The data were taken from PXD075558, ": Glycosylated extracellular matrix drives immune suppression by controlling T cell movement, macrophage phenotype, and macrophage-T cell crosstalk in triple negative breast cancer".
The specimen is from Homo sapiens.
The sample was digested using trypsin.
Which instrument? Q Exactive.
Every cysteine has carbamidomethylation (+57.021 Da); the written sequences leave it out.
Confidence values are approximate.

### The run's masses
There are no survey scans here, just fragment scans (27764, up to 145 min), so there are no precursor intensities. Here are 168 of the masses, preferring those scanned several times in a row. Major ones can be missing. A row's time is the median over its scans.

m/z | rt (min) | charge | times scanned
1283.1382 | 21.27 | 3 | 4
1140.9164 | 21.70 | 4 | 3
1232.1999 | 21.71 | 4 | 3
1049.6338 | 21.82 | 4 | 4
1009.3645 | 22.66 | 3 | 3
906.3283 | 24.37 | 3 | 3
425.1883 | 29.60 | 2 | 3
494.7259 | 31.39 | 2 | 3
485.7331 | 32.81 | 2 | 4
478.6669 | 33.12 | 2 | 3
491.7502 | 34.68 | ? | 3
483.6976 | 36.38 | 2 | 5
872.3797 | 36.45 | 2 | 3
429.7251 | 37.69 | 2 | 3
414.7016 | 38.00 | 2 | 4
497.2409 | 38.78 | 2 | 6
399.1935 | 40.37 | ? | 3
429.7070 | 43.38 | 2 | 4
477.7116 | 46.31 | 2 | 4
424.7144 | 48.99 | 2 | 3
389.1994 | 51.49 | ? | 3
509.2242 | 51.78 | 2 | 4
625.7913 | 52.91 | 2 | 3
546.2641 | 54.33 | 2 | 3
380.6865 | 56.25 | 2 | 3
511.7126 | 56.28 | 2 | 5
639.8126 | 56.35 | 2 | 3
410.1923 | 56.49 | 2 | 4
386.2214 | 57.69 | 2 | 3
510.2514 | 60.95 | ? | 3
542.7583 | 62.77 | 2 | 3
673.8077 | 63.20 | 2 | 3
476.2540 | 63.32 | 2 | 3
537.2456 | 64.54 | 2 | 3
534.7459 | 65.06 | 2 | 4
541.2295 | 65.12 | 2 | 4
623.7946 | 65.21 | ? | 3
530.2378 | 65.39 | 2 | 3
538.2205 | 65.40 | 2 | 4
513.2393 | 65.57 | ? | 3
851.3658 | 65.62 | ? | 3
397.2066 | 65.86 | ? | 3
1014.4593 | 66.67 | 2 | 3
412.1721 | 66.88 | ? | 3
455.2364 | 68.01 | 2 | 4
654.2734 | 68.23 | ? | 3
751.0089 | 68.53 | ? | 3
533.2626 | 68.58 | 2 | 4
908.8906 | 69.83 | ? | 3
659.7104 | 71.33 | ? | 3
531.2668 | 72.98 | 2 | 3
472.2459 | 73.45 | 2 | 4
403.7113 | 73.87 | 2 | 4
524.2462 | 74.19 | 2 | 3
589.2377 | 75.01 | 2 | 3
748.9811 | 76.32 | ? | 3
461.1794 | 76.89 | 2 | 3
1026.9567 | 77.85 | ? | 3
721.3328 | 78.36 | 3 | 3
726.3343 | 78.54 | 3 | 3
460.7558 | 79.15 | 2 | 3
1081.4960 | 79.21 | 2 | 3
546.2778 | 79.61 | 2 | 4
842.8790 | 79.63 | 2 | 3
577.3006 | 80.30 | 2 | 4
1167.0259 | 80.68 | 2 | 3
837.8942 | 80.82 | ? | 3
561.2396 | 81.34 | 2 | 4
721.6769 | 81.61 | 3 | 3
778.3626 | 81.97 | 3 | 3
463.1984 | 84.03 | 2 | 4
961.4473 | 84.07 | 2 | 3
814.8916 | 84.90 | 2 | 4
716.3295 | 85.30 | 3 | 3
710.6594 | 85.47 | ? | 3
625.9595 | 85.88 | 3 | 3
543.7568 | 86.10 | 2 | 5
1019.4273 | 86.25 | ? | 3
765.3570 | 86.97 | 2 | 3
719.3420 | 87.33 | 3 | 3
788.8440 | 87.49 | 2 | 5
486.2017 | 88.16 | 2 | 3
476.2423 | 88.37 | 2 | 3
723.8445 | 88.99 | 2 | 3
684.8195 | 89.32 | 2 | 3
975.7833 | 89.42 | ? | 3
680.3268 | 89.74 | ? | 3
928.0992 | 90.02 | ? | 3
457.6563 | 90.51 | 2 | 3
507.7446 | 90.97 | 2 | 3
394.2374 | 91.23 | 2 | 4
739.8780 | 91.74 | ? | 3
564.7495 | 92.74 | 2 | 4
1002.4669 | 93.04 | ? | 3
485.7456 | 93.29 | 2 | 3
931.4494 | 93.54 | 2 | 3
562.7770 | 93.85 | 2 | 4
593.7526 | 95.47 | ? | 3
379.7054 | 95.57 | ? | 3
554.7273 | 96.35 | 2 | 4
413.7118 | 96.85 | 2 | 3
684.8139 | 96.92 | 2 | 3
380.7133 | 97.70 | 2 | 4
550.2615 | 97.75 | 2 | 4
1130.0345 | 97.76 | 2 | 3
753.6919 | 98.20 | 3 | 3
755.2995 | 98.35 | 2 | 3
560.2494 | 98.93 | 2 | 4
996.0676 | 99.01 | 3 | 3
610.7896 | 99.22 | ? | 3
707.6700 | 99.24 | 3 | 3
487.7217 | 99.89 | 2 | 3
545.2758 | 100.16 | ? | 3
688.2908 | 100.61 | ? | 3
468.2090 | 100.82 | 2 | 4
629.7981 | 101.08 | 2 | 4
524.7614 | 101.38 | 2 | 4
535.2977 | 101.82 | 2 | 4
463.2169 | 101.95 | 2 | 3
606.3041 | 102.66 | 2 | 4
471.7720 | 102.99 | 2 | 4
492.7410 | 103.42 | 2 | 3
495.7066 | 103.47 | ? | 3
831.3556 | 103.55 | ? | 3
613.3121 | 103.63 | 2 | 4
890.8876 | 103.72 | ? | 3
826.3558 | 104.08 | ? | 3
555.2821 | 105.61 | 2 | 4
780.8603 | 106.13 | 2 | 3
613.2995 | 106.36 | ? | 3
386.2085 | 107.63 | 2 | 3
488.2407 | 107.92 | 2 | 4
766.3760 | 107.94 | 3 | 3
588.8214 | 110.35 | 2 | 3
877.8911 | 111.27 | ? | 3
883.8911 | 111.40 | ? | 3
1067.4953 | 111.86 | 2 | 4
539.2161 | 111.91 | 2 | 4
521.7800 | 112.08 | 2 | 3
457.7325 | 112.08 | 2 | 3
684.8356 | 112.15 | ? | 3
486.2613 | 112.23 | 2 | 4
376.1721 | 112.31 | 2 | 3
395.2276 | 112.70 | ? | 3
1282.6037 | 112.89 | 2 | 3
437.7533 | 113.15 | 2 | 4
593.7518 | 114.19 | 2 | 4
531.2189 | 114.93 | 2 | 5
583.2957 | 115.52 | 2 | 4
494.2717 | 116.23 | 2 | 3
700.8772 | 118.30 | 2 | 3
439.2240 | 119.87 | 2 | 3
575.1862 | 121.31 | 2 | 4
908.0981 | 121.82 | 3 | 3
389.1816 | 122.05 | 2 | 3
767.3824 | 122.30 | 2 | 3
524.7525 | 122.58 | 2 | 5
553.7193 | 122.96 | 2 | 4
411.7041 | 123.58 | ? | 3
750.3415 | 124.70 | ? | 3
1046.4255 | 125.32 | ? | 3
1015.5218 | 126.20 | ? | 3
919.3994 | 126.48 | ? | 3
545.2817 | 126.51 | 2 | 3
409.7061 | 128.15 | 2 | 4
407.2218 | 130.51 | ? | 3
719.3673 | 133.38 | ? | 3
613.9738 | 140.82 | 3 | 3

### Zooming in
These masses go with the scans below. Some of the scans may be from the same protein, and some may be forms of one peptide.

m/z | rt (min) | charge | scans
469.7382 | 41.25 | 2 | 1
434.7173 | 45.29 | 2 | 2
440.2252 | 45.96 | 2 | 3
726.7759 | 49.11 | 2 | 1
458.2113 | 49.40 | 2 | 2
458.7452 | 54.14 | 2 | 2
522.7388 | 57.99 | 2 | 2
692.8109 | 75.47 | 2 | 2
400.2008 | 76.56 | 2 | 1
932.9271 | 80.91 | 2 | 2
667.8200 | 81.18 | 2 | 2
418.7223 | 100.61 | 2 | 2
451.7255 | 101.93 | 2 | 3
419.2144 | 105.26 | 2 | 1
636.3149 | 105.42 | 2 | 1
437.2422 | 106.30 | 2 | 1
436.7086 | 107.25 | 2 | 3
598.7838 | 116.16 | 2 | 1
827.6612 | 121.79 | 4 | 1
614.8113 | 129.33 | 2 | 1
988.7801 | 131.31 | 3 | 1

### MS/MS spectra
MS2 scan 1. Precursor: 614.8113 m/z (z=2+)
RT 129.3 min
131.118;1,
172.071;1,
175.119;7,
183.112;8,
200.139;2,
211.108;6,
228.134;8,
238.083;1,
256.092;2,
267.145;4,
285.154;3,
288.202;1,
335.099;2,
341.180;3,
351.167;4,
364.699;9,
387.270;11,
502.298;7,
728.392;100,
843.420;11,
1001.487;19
Assignments:
- 172.07: int NG
- 175.12: y1
- 200.14: a2
- 211.11: b2-NH3
- 228.13: b2
- 267.15: b3-H2O
- 285.15: b3
- 288.20: y2
- 364.70: y6(2+)
- 387.27: y3
- 502.30: y4
- 728.39: y6
- 843.42: y7
- 1001.49: y9
Proposed peptides:
1) LNGTDPEDVIR: almost certain, 99%
Source protein: Myosin regulatory light polypeptide 9 (MYL9, P24844) (or a close relative)

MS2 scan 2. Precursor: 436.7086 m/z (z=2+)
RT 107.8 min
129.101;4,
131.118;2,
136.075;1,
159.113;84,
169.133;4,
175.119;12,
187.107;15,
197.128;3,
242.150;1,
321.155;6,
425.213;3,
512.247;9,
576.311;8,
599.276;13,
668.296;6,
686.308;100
Assignments:
- 136.08: Imm-Y
- 159.11: a2
- 175.12: y1
- 187.11: b2
- 321.16: y2-NH3
- 425.21: y3
- 512.25: y4
- 599.28: y5
- 668.30: y6-H2O
- 686.31: y6
Proposed peptides:
1) SVSSSSYR: almost certain, 99%
Source protein: Vimentin (VIM, P08670)

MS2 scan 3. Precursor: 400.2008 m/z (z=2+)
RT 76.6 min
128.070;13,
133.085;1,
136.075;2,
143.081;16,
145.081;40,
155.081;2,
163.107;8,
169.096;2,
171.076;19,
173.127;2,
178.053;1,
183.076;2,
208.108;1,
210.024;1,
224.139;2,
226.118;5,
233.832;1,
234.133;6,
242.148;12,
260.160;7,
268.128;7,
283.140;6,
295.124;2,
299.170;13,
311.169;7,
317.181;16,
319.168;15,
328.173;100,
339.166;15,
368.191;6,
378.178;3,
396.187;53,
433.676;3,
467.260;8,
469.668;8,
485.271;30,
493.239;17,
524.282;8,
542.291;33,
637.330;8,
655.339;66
Assignments:
- 143.08: int P[Oxidation]G-CO
- 155.08: int GP
- 169.10: int PA
- 171.08: int P[Oxidation]G
- 226.12: int GPA
- 242.15: y2-H2O
- 260.16: y2
- 268.13: int P[Oxidation]GP
- 283.14: int GPAG
- 299.17: y3-H2O
- 317.18: y3
- 328.17: y7(2+)
- 339.17: int P[Oxidation]GPA
- 396.19: int P[Oxidation]GPAG
- 485.27: y5
- 542.29: y6
- 655.34: y7
Proposed peptides:
1) GSP[Oxidation]GPAGP[Oxidation]K: more likely than not, 75%
Source protein: Collagen alpha-1(I) chain (COL1A1, P02452), if the peptide is right

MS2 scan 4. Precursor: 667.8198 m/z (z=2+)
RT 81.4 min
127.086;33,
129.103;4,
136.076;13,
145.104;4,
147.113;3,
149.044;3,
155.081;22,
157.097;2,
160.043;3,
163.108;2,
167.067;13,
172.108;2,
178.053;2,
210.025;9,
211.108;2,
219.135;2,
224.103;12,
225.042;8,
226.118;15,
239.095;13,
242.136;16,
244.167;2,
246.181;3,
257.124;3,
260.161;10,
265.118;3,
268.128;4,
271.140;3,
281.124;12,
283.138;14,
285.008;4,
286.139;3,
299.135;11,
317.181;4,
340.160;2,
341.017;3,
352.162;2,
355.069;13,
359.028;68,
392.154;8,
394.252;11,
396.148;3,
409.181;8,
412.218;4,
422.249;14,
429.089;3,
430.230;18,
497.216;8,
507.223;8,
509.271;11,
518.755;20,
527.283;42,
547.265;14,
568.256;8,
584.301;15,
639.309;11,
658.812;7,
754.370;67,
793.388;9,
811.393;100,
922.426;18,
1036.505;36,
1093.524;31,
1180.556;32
Assignments:
- 127.09: a2
- 129.10: y1-H2O
- 147.11: y1
- 155.08: b2
- 211.11: int PP[Oxidation]
- 224.10: b3-H2O
- 226.12: int PQ
- 260.16: y2
- 268.13: int GPP[Oxidation]
- 271.14: a4
- 281.12: b4-H2O
- 283.14: int GPQ
- 299.14: b4
- 317.18: y3
- 340.16: int GPQG
- 412.22: y4-H2O
- 430.23: y4
- 507.22: b6-NH3
- 518.76: y11(2+)
- 527.28: y5
- 547.27: y12(2+)
- 584.30: y6
- 639.31: y14(2+)
- 658.81: precursor-H2O(2+)
- 754.37: y8
- 811.39: y9
- 922.43: y10-NH3
- 1036.51: y11
- 1093.52: y12
- 1180.56: y13
Proposed peptides:
1) GPSGPQGP[Oxidation]GGPP[Oxidation]GP[Oxidation]K: more likely than not, 75%
Source protein: Collagen alpha-1(I) chain (COL1A1, P02452), if the peptide is right

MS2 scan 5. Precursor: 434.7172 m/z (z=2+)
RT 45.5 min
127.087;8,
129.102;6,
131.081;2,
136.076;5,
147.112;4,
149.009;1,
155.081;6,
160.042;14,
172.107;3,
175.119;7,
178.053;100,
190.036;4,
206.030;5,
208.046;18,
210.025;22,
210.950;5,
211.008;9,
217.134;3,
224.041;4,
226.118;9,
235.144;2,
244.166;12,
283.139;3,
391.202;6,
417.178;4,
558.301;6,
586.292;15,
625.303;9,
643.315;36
Assignments:
- 127.09: a2
- 155.08: b2
- 175.12: y1
- 226.12: b3
- 283.14: b4
- 586.29: y5
- 643.32: y6
Proposed peptides:
1) GPAGP[Oxidation]QGP[Oxidation]R: about even, 50%
Source protein: Collagen alpha-1(I) chain (COL1A1, P02452), if the peptide is right

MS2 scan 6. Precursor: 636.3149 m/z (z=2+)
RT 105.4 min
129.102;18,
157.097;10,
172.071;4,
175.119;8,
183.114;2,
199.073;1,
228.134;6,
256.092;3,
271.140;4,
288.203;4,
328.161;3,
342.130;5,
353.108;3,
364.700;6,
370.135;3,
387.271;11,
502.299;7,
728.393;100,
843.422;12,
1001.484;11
Against scan 1, this peptide measures about 43.01 Da heavier. The peaks in common include scan 1's y1, y2, y3, y4, y6, y6(2+), y7 and y9. Moved by the same mass: that scan's b2 to 271.14, b3 to 328.16.
Assignments:
- 129.10: a1
- 157.10: b1
- 172.07: int NG
- 175.12: y1
- 271.14: b2
- 288.20: y2
- 328.16: b3
- 342.13: int DPE
- 364.70: y6(2+)
- 387.27: y3
- 502.30: y4
- 728.39: y6
- 843.42: y7
- 1001.48: y9
Proposed peptides:
1) [Carbamyl]-LNGTDPEDVIR: highly likely, 90%
Source protein: Myosin regulatory light polypeptide 9 (MYL9, P24844) (or a close relative)

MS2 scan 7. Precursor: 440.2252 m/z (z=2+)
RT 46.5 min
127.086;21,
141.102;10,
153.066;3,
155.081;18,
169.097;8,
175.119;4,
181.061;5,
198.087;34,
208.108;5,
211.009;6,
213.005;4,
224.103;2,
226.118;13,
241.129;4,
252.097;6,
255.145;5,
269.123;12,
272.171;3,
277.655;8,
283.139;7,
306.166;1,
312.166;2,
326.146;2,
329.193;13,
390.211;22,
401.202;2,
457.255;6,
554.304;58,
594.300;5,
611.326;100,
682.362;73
Assignments:
- 127.09: int GP-CO
- 141.10: int PA-CO
- 155.08: int GP
- 169.10: int PA
- 175.12: y1
- 198.09: b2
- 226.12: int PQ
- 241.13: a3
- 255.15: y2-NH3
- 269.12: b3
- 272.17: y2
- 277.66: y5(2+)
- 283.14: int GPQ
- 306.17: y6(2+)
- 312.17: y3-NH3
- 326.15: b4
- 329.19: y3
- 390.21: y8(2+)
- 457.26: y4
- 554.30: y5
- 594.30: y6-NH3
- 611.33: y6
- 682.36: y7
Proposed peptides:
1) [Carbamyl]-GPAGPQGPR: highly likely, 85%
Source protein: Collagen alpha-1(I) chain (COL1A1, P02452)

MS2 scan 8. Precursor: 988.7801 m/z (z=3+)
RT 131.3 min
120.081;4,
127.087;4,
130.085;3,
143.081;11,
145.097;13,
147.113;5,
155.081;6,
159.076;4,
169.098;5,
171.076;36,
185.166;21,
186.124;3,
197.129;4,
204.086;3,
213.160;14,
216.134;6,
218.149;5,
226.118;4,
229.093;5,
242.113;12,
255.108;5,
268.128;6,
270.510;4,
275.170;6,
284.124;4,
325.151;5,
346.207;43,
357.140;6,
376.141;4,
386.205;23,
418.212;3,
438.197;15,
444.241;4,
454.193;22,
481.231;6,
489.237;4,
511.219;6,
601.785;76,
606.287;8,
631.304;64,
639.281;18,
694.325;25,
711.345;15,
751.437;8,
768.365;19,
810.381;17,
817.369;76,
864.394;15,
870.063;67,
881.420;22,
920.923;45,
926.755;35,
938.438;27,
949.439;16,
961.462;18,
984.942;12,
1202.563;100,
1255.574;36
Assignments:
- 120.08: Imm-F
- 130.09: y1-NH3
- 147.11: y1
- 159.08: a2
- 218.15: y2
- 226.12: int GPA
- 242.11: int AGP[Oxidation]
- 268.13: int P[Oxidation]GP
- 275.17: y3
- 284.12: int GP[Oxidation]P[Oxidation]
- 325.15: int GPP[Oxidation]G
- 346.21: y4
- 357.14: b4
- 386.21: int AKGE
- 438.20: int P[Oxidation]GPP[Oxidation]G
- 454.19: b5
- 631.30: y7
- 817.37: y9
- 864.39: y19(2+)
- 920.92: y20(2+)
- 926.76: y31(3+)
- 949.44: y21(2+)
- 984.94: y22(2+)
Proposed peptides:
1) GEP[Oxidation]GPP[Oxidation]GPAGFAGP[Oxidation]P[Oxidation]GADGQP[Oxidation]GAKGEP[Oxidation]GDAGAK: less likely, 35%
Source protein: Collagen alpha-1(I) chain (COL1A1, P02452), if the peptide is right

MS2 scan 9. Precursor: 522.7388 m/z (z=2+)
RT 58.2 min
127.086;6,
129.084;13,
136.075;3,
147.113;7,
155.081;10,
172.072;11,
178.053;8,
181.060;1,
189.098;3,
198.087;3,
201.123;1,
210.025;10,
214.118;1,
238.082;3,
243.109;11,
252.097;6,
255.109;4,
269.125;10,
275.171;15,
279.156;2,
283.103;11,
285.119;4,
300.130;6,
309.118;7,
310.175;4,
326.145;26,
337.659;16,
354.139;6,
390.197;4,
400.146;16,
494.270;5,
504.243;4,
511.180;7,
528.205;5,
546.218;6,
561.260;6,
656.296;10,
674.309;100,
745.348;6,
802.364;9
Assignments:
- 147.11: y1
- 172.07: int NG
- 201.12: y2-NH3
- 243.11: b3
- 275.17: y3
- 283.10: b4-NH3
- 285.12: int P[Oxidation]GN
- 300.13: b4
- 337.66: y7(2+)
- 354.14: b5-NH3
- 390.20: y4
- 400.15: int P[Oxidation]GND
- 504.24: y5
- 528.21: int P[Oxidation]GNDGA
- 561.26: y6
- 656.30: y7-H2O
- 674.31: y7
- 745.35: y8
- 802.36: y9
Proposed peptides:
1) GANGAP[Oxidation]GNDGAK: highly likely, 90%
Source protein: Collagen alpha-1(I) chain (COL1A1, P02452)

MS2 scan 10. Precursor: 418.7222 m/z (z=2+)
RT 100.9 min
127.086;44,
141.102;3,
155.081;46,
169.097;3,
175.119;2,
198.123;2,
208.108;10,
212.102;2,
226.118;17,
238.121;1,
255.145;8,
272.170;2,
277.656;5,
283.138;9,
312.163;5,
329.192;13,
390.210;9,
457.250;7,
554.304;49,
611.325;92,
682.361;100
Relative to scan 7, this peptide measures about 43.01 Da lighter. The peaks in common include that scan's y2, y3, y4, y5, y5(2+), y6, y7 and y8(2+). Shifted by that mass: that scan's b2 to 155.08, b3 to 226.12, b4 to 283.14.
Assignments:
- 127.09: a2
- 141.10: int PA-CO
- 155.08: b2
- 169.10: int PA
- 175.12: y1
- 198.12: a3
- 208.11: b3-H2O
- 226.12: b3
- 255.15: y2-NH3
- 272.17: y2
- 277.66: y5(2+)
- 283.14: b4
- 312.16: y3-NH3
- 329.19: y3
- 390.21: y8(2+)
- 457.25: y4
- 554.30: y5
- 611.33: y6
- 682.36: y7
Proposed peptides:
1) GPAGPQGPR: almost certain, 99%
Source protein: Collagen alpha-1(I) chain (COL1A1, P02452)

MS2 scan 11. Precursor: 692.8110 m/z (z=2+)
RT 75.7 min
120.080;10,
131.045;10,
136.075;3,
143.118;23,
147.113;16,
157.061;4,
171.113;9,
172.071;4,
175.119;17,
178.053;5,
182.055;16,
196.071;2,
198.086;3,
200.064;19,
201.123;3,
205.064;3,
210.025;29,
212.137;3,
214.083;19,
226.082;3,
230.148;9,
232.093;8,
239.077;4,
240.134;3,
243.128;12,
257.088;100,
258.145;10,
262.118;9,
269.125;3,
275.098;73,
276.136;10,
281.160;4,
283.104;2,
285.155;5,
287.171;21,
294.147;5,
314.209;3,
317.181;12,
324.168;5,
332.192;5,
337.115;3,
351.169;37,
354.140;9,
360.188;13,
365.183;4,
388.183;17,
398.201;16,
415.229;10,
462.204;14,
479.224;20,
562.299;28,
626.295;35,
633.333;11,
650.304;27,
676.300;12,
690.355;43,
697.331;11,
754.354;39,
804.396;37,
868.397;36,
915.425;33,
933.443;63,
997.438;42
Assignments:
- 120.08: Imm-F
- 131.05: b1
- 143.12: int GI-CO
- 147.11: y1
- 171.11: int GI
- 172.07: int NG
- 200.06: b2-H2O
- 205.06: int GM[Oxidation]
- 230.15: y2-CH4SO
- 240.13: int SGI-H2O
- 257.09: b3-H2O
- 258.15: int SGI
- 275.10: b3
- 276.14: y2-H2O
- 287.17: y3-CH4SO
- 294.15: y2
- 351.17: y3
- 360.19: a4
- 388.18: b4
- 415.23: y4-CH4SO
- 462.20: y4-NH3
- 479.22: y4
- 562.30: y5-CH4SO
- 626.30: y5
- 633.33: y6-CH4SO
- 690.36: y7-CH4SO
- 697.33: y6
- 754.35: y7
- 804.40: y8-CH4SO
- 868.40: y8
- 933.44: y9-CH4SO
- 997.44: y9
Proposed peptides:
1) [Carbamyl]-SSGIENGAFQGM[Oxidation]K: highly likely, 90%
Source protein: Decorin (DCN, P07585)

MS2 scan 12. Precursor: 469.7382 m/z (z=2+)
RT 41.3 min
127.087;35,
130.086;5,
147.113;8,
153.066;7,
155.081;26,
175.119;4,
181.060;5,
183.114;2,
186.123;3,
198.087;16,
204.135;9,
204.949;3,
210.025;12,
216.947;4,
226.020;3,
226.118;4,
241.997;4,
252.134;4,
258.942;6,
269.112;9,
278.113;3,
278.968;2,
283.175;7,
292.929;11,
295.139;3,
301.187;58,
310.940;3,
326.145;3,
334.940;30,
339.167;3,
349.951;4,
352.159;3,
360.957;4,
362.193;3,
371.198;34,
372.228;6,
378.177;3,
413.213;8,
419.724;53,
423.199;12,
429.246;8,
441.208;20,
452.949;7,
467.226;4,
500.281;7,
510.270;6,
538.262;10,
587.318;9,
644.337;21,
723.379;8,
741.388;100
Assignments:
- 127.09: int PG-CO
- 130.09: y1-NH3
- 147.11: y1
- 155.08: int PG
- 186.12: y2-H2O
- 198.09: b2
- 204.14: y2
- 226.12: int GAP
- 252.13: int PPG
- 283.18: y3-H2O
- 295.14: b3
- 301.19: y3
- 339.17: int PPGS
- 352.16: b4
- 362.19: y9-H2O(2+)
- 371.20: y9(2+)
- 372.23: y4
- 419.72: y10(2+)
- 429.25: y5
- 441.21: int PGSAGA
- 467.23: int PPGSAG
- 500.28: y6
- 587.32: y7
- 644.34: y8
- 723.38: y9-H2O
- 741.39: y9
Proposed peptides:
1) [Carbamyl]-GPPGSAGAPGK: more likely than not, 80%
Source protein: Collagen alpha-1(I) chain (COL1A1, P02452), if the peptide is right

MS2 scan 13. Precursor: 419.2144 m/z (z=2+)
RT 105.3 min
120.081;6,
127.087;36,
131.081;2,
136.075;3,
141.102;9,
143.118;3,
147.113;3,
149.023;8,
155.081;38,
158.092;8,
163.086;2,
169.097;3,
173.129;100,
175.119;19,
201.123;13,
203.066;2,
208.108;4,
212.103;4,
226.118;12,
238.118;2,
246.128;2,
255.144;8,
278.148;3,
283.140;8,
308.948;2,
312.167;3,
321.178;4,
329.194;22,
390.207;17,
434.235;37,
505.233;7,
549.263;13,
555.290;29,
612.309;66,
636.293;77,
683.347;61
Assignments:
- 127.09: a2
- 141.10: int PA-CO
- 155.08: b2
- 158.09: y1-NH3
- 169.10: int PA
- 175.12: y1
- 208.11: b3-H2O
- 226.12: b3
- 255.14: y2-NH3
- 278.15: y5(2+)
- 283.14: b4
- 312.17: y3-NH3
- 329.19: y3
- 555.29: y5
- 612.31: y6
- 683.35: y7
Proposed peptides:
1) GPAGP[Oxidation]P[Oxidation]GPR: less likely, 35%

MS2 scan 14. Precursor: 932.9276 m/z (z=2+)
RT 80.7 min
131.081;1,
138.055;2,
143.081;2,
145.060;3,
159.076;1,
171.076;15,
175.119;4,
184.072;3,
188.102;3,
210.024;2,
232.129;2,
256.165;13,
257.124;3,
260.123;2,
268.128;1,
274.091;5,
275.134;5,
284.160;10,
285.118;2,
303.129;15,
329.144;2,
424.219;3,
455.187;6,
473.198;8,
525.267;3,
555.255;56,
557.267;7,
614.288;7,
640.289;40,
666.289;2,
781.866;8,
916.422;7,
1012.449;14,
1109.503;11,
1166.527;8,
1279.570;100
Assignments: no assignments
Proposed peptides: unknown

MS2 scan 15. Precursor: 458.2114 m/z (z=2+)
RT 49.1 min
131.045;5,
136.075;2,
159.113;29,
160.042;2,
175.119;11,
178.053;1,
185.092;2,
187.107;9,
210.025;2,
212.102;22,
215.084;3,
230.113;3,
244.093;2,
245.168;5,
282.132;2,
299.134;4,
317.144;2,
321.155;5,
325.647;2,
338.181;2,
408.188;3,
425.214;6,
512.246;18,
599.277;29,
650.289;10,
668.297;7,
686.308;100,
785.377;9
Against scan 2, the neutral mass is about 43.01 Da heavier. Recurring here: that scan's y1, y3, y4, y5 and y6. Shifted by that mass: that scan's b2 to 230.11.
Assignments:
- 131.05: b1
- 136.08: Imm-Y
- 159.11: int VS-CO
- 175.12: y1
- 187.11: int VS
- 212.10: b2-H2O
- 230.11: b2
- 299.13: b3-H2O
- 317.14: b3
- 321.16: y2-NH3
- 338.18: y2
- 408.19: y3-NH3
- 425.21: y3
- 512.25: y4
- 599.28: y5
- 668.30: y6-H2O
- 686.31: y6
- 785.38: y7
Proposed peptides:
1) [Carbamyl]-SVSSSSYR: highly likely, 90%
Source protein: Vimentin (VIM, P08670)

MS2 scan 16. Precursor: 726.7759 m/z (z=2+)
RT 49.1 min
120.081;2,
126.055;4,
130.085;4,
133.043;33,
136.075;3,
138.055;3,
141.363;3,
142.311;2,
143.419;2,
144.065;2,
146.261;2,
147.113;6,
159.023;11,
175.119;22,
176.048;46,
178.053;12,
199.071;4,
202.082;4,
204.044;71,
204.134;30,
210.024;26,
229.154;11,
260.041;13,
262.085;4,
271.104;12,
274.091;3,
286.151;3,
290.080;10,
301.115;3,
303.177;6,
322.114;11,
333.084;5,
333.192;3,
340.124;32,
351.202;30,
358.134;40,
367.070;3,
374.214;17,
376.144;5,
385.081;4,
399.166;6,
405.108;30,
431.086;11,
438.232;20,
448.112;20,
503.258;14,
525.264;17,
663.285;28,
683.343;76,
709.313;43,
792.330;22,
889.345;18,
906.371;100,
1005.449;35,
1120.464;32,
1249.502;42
Assignments:
- 133.04: Imm-C(cam)
- 175.12: y1
- 176.05: a1
- 204.04: b1
- 262.09: int EC-CO
- 286.15: y2-NH3
- 290.08: int EC
- 303.18: y2
- 333.08: b2
- 374.21: y3
- 448.11: b3
- 503.26: y4
- 663.29: y5
- 792.33: y6
- 889.35: y7-NH3
- 906.37: y7
- 1005.45: y8
- 1120.46: y9
- 1249.50: y10
Proposed peptides:
1) [Carbamyl]-CEDVNECEAQR: highly likely, 90%
Source protein: Fibulin-2 (FBLN2, P98095)

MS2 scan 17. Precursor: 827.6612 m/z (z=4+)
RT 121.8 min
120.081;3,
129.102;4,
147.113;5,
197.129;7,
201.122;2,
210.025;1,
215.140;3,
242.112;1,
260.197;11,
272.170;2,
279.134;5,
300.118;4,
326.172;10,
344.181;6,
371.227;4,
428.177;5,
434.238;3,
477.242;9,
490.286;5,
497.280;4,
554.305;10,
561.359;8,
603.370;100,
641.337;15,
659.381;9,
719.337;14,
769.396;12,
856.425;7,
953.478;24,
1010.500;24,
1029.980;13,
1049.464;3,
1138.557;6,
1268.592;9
Assignments:
- 120.08: Imm-F
- 242.11: int PGS
- 272.17: y2
- 477.24: y11(2+)
- 497.28: y5
- 554.31: y6
- 641.34: y7
- 769.40: y9
- 856.43: y10
- 953.48: y11
- 1010.50: y12
- 1138.56: y13
Proposed peptides:
1) GIKGHRGFSGLQ[Deamidated]GPPGPPGSPGEQGPSGASGPAGPR selected as M+1: about even, 55%
2) GIKGHRGFSGLQGPPGPPGSPGEQGPSGASGPAGPR selected as M+2: less likely, 20%
3) GIKGHRGFSGLQGPPGPPGSPGEQ[Deamidated]GPSGASGPAGPR selected as M+1: less likely, 10%
Deamidation and a 13C precursor both add about 1 Da.
Source protein: Collagen alpha-1(I) chain (COL1A1, P02452)

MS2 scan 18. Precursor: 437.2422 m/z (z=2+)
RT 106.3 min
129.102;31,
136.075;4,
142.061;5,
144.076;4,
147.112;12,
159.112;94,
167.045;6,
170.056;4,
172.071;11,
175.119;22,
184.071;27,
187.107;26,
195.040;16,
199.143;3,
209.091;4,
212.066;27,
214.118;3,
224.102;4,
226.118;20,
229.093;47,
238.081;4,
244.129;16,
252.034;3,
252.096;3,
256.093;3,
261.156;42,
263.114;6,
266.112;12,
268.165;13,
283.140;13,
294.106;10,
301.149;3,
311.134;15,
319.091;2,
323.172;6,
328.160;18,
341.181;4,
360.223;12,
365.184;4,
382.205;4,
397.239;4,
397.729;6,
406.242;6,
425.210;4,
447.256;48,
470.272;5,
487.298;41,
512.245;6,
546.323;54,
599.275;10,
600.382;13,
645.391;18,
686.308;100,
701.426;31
Assignments:
- 129.10: y1-H2O
- 147.11: y1
- 212.07: b2-NH3
- 229.09: b2
- 244.13: y2-NH3
- 261.16: y2
- 283.14: int SVN-H2O
- 301.15: int SVN
- 311.13: b3-NH3
- 328.16: b3
- 360.22: y3
- 447.26: y4
- 546.32: y5
- 645.39: y6
Proposed peptides:
1) NNVVSVNK: almost certain, 99%
Source protein: Transforming growth factor-beta-induced protein ig-h3 (TGFBI, Q15582)

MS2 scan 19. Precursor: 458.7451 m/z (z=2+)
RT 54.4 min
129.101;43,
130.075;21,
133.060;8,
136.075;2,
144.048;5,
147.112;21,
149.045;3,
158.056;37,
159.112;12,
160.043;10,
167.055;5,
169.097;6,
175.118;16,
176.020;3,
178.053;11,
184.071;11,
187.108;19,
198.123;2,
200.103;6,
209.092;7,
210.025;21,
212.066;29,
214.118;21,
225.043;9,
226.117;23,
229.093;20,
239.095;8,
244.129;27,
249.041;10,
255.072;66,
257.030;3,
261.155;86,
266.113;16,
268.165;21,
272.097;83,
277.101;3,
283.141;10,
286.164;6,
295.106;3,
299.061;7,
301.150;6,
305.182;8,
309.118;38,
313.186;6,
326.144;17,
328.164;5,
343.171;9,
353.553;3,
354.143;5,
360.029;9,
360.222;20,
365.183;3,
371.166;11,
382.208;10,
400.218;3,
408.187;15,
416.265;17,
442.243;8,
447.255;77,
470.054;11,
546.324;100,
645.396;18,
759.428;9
Compared with scan 18, the neutral mass is about 43.01 Da heavier. Shared peaks include scan 18's y1, y2, y3, y4, y5 and y6. Moved by the same mass: that scan's b2 to 272.10, b3 to 371.17.
Assignments:
- 129.10: y1-H2O
- 147.11: y1
- 158.06: b1
- 159.11: int VS-CO
- 169.10: int VS-H2O
- 187.11: int VS
- 214.12: int NV
- 244.13: y2-NH3
- 255.07: b2-NH3
- 261.16: y2
- 272.10: b2
- 283.14: int SVN-H2O
- 301.15: int SVN
- 313.19: int NVV
- 343.17: a3
- 354.14: b3-NH3
- 360.22: y3
- 371.17: b3
- 400.22: int NVVS
- 447.26: y4
- 546.32: y5
- 645.40: y6
- 759.43: y7
Proposed peptides:
1) [Carbamyl]-NNVVSVNK: highly likely, 85%
Source protein: Transforming growth factor-beta-induced protein ig-h3 (TGFBI, Q15582)

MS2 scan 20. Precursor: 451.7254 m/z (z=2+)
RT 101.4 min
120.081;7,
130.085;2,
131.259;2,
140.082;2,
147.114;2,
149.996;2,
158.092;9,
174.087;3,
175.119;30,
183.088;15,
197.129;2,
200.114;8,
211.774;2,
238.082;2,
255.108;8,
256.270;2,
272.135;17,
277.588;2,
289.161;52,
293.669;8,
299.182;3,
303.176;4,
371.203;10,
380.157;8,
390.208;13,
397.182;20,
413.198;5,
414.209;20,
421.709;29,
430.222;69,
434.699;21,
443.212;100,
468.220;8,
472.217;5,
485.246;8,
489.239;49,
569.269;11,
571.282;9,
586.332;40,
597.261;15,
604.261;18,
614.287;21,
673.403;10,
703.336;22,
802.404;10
Assignments:
- 158.09: y1-NH3
- 175.12: y1
- 200.11: b1
- 272.14: y2-NH3
- 289.16: y2
- 299.18: b2
- 397.18: b3-NH3
- 414.21: b3
- 443.21: precursor-NH3(2+)
- 468.22: b4-NH3
- 472.22: y4-NH3
- 485.25: b4
- 489.24: y4
- 597.26: b5-NH3
- 604.26: y5
- 614.29: b5
- 703.34: y6
Proposed peptides:
1) [Carbamyl]-RVDAENR: highly likely, 90%
Source protein: Prelamin-A/C (LMNA, P02545)

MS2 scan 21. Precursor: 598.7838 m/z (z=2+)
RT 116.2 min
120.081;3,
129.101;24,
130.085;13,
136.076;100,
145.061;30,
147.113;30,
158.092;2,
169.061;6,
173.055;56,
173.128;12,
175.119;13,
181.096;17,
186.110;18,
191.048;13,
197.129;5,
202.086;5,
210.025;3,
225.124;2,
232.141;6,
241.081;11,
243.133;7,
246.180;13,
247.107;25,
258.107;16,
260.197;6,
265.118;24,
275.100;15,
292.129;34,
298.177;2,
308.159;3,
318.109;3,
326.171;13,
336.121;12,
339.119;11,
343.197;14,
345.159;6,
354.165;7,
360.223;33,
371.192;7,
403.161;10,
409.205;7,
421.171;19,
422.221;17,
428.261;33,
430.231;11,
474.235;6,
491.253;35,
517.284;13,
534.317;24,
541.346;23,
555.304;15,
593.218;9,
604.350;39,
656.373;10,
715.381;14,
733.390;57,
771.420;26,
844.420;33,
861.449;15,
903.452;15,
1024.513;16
Assignments:
- 129.10: y1-H2O
- 130.09: y1-NH3
- 136.08: Imm-Y
- 145.06: a1
- 147.11: y1
- 173.06: b1
- 225.12: int EL-H2O
- 243.13: int EL
- 246.18: y2
- 258.11: int QE
- 292.13: int YQ
- 318.11: b2-H2O
- 336.12: b2
- 343.20: y3-NH3
- 345.16: int MNV
- 360.22: y3
- 371.19: int QEL
- 403.16: int YQE-H2O
- 421.17: int YQE
- 422.22: y7-H2O(2+)
- 474.24: y4-NH3
- 593.22: b4
- 604.35: y5
- 715.38: y6-H2O
- 733.39: y6
- 844.42: y7-NH3
- 861.45: y7
- 1024.51: y8
Proposed peptides:
1) [Carbamyl]-EYQELMNVK: highly likely, 90%
Source protein: Keratin, type II cytoskeletal 8 (KRT8, P05787) (or a close relative)

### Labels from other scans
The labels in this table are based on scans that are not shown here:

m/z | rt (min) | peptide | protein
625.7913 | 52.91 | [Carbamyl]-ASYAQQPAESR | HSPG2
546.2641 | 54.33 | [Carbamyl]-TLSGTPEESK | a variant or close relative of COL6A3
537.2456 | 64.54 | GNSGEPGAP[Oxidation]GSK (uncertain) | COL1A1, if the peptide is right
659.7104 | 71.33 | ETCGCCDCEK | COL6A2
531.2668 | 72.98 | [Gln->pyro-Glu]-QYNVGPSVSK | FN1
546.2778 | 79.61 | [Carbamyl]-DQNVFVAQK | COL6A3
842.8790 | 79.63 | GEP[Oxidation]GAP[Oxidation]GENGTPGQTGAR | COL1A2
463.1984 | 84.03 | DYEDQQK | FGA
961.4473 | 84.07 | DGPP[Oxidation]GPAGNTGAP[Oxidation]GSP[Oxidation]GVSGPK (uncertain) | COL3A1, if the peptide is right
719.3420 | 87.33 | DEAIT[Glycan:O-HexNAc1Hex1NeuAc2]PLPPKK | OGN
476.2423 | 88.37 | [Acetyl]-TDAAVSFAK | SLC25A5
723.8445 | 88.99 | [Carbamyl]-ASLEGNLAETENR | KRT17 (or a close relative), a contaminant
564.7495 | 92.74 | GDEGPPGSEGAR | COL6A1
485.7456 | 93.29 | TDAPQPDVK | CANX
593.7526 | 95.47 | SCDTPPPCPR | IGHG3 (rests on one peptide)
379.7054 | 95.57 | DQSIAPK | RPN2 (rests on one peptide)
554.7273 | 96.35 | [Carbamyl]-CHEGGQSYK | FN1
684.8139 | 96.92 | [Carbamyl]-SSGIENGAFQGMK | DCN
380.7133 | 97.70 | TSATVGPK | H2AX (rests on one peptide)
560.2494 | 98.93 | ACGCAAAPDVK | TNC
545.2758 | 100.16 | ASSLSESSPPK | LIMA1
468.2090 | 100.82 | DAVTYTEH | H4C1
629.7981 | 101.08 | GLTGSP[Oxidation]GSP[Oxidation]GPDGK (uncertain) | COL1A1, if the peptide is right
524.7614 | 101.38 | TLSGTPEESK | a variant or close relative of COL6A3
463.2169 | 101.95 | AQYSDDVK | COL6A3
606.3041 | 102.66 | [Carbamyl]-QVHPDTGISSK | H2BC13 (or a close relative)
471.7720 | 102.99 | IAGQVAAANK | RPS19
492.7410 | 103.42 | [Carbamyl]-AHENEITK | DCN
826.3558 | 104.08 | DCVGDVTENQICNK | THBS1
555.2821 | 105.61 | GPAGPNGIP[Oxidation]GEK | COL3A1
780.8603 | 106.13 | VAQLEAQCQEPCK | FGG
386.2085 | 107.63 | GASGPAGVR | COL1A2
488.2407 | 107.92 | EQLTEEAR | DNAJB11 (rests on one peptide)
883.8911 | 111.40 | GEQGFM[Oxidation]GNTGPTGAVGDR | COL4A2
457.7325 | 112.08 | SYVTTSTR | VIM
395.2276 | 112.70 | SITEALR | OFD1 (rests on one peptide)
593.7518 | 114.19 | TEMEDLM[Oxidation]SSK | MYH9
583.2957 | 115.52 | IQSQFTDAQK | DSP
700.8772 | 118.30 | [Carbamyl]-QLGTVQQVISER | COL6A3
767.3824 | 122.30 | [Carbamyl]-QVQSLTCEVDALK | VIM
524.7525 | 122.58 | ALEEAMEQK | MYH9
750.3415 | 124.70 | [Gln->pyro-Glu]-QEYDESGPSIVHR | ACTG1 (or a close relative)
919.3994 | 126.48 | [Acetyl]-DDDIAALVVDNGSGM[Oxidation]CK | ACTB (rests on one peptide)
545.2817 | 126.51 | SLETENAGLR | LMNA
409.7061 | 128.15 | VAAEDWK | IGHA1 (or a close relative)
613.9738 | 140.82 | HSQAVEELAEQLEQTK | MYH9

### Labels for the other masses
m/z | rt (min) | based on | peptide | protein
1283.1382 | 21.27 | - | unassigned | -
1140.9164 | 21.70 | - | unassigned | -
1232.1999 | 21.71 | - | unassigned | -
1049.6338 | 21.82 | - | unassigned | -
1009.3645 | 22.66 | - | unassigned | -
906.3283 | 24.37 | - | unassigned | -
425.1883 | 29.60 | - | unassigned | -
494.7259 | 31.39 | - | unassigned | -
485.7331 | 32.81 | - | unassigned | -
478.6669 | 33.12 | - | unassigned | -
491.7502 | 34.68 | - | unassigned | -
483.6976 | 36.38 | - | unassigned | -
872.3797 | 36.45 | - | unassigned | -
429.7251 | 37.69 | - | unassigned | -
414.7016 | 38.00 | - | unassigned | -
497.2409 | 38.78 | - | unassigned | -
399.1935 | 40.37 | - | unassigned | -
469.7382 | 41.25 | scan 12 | [Carbamyl]-GPPGSAGAPGK (uncertain) | COL1A1, if the peptide is right
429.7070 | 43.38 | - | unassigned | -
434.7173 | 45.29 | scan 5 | GPAGP[Oxidation]QGP[Oxidation]R (uncertain) | COL1A1, if the peptide is right
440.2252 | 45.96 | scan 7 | [Carbamyl]-GPAGPQGPR | COL1A1
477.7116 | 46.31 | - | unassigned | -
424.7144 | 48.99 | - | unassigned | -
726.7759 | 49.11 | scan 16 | [Carbamyl]-CEDVNECEAQR | FBLN2
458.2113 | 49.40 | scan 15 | [Carbamyl]-SVSSSSYR | VIM
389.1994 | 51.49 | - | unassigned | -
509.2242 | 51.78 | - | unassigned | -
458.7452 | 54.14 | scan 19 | [Carbamyl]-NNVVSVNK | TGFBI
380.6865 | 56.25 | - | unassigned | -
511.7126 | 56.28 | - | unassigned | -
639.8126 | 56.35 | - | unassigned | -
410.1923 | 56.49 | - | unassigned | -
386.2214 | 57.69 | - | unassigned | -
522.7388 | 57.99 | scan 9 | GANGAP[Oxidation]GNDGAK | COL1A1
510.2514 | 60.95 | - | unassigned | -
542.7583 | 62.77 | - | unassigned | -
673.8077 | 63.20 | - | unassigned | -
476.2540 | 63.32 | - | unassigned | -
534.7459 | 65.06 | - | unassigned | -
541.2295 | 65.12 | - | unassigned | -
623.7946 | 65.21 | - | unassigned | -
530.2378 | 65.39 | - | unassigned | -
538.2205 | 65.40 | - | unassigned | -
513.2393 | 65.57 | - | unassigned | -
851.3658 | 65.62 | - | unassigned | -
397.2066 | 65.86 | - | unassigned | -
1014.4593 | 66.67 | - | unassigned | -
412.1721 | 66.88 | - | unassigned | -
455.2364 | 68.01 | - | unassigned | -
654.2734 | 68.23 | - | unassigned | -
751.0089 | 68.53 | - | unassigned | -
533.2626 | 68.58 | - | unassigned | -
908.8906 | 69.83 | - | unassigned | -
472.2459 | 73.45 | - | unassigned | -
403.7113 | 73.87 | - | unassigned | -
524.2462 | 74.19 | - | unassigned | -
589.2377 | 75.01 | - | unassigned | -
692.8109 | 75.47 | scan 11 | [Carbamyl]-SSGIENGAFQGM[Oxidation]K | DCN
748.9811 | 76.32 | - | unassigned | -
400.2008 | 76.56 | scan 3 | GSP[Oxidation]GPAGP[Oxidation]K (uncertain) | COL1A1, if the peptide is right
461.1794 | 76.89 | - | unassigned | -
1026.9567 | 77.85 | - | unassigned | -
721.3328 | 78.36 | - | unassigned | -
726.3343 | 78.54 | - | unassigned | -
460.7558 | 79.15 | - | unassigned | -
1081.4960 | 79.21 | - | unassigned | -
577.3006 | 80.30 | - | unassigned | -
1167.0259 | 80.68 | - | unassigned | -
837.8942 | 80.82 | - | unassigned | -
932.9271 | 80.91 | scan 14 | unassigned | -
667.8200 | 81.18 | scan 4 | GPSGPQGP[Oxidation]GGPP[Oxidation]GP[Oxidation]K (uncertain) | COL1A1, if the peptide is right
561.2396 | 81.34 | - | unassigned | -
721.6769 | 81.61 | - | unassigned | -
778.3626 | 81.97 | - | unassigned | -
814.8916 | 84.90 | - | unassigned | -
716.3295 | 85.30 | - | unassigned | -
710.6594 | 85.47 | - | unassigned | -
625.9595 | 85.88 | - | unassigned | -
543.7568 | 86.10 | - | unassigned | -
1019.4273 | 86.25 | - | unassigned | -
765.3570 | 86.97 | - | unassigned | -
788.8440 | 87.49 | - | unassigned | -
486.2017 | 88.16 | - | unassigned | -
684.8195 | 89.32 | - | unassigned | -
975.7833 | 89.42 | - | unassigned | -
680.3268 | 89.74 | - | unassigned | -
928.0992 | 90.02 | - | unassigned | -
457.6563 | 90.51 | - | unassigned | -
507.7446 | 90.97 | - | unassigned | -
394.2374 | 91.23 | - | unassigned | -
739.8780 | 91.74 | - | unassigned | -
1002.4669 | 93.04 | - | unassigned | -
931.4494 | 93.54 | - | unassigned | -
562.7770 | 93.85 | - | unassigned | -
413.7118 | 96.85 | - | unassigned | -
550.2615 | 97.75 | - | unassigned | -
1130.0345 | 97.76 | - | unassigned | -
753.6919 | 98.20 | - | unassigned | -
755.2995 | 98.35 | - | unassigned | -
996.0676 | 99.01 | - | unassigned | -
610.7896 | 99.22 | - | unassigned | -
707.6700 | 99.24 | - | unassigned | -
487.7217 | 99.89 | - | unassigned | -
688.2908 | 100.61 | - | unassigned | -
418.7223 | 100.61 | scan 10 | GPAGPQGPR | COL1A1
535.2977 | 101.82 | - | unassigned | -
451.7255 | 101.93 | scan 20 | [Carbamyl]-RVDAENR | LMNA
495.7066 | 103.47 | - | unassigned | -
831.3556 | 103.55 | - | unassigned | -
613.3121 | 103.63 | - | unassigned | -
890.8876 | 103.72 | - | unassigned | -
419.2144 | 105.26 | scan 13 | GPAGP[Oxidation]P[Oxidation]GPR (only a guess) | -
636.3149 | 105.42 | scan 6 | [Carbamyl]-LNGTDPEDVIR | MYL9 (or a close relative)
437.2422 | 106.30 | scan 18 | NNVVSVNK | TGFBI
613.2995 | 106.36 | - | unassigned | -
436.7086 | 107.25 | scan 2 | SVSSSSYR | VIM
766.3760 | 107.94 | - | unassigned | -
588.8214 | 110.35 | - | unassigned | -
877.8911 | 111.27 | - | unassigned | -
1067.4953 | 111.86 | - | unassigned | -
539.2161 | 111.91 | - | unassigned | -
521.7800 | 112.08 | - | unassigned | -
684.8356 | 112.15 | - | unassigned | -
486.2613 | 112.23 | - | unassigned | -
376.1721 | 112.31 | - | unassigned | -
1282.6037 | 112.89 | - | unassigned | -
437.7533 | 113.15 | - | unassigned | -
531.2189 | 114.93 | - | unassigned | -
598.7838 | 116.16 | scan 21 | [Carbamyl]-EYQELMNVK | KRT8 (or a close relative)
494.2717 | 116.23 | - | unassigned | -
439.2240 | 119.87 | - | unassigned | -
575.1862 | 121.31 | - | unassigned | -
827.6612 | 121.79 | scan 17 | GIKGHRGFSGLQ[Deamidated]GPPGPPGSPGEQGPSGASGPAGPR selected as M+1 (uncertain) | COL1A1
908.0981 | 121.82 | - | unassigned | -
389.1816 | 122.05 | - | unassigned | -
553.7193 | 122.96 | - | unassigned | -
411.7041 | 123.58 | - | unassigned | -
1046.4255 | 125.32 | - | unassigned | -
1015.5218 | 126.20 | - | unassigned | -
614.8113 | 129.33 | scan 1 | LNGTDPEDVIR | MYL9 (or a close relative)
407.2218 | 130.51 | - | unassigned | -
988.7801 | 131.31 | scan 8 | GEP[Oxidation]GPP[Oxidation]GPAGFAGP[Oxidation]P[Oxidation]GADGQP[Oxidation]GAKGEP[Oxidation]GDAGAK (only a guess) | COL1A1, if the peptide is right
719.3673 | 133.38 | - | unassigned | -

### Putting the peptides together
- Scans 7, 9, 10 and 17: 3 peptides of Collagen alpha-1(I) chain (COL1A1, P02452). These scans cover residues 698-709, 1085-1093 and 1106-1141 of its 1464 residues. Scans 3, 4, 5, 8 and 12 may belong here too.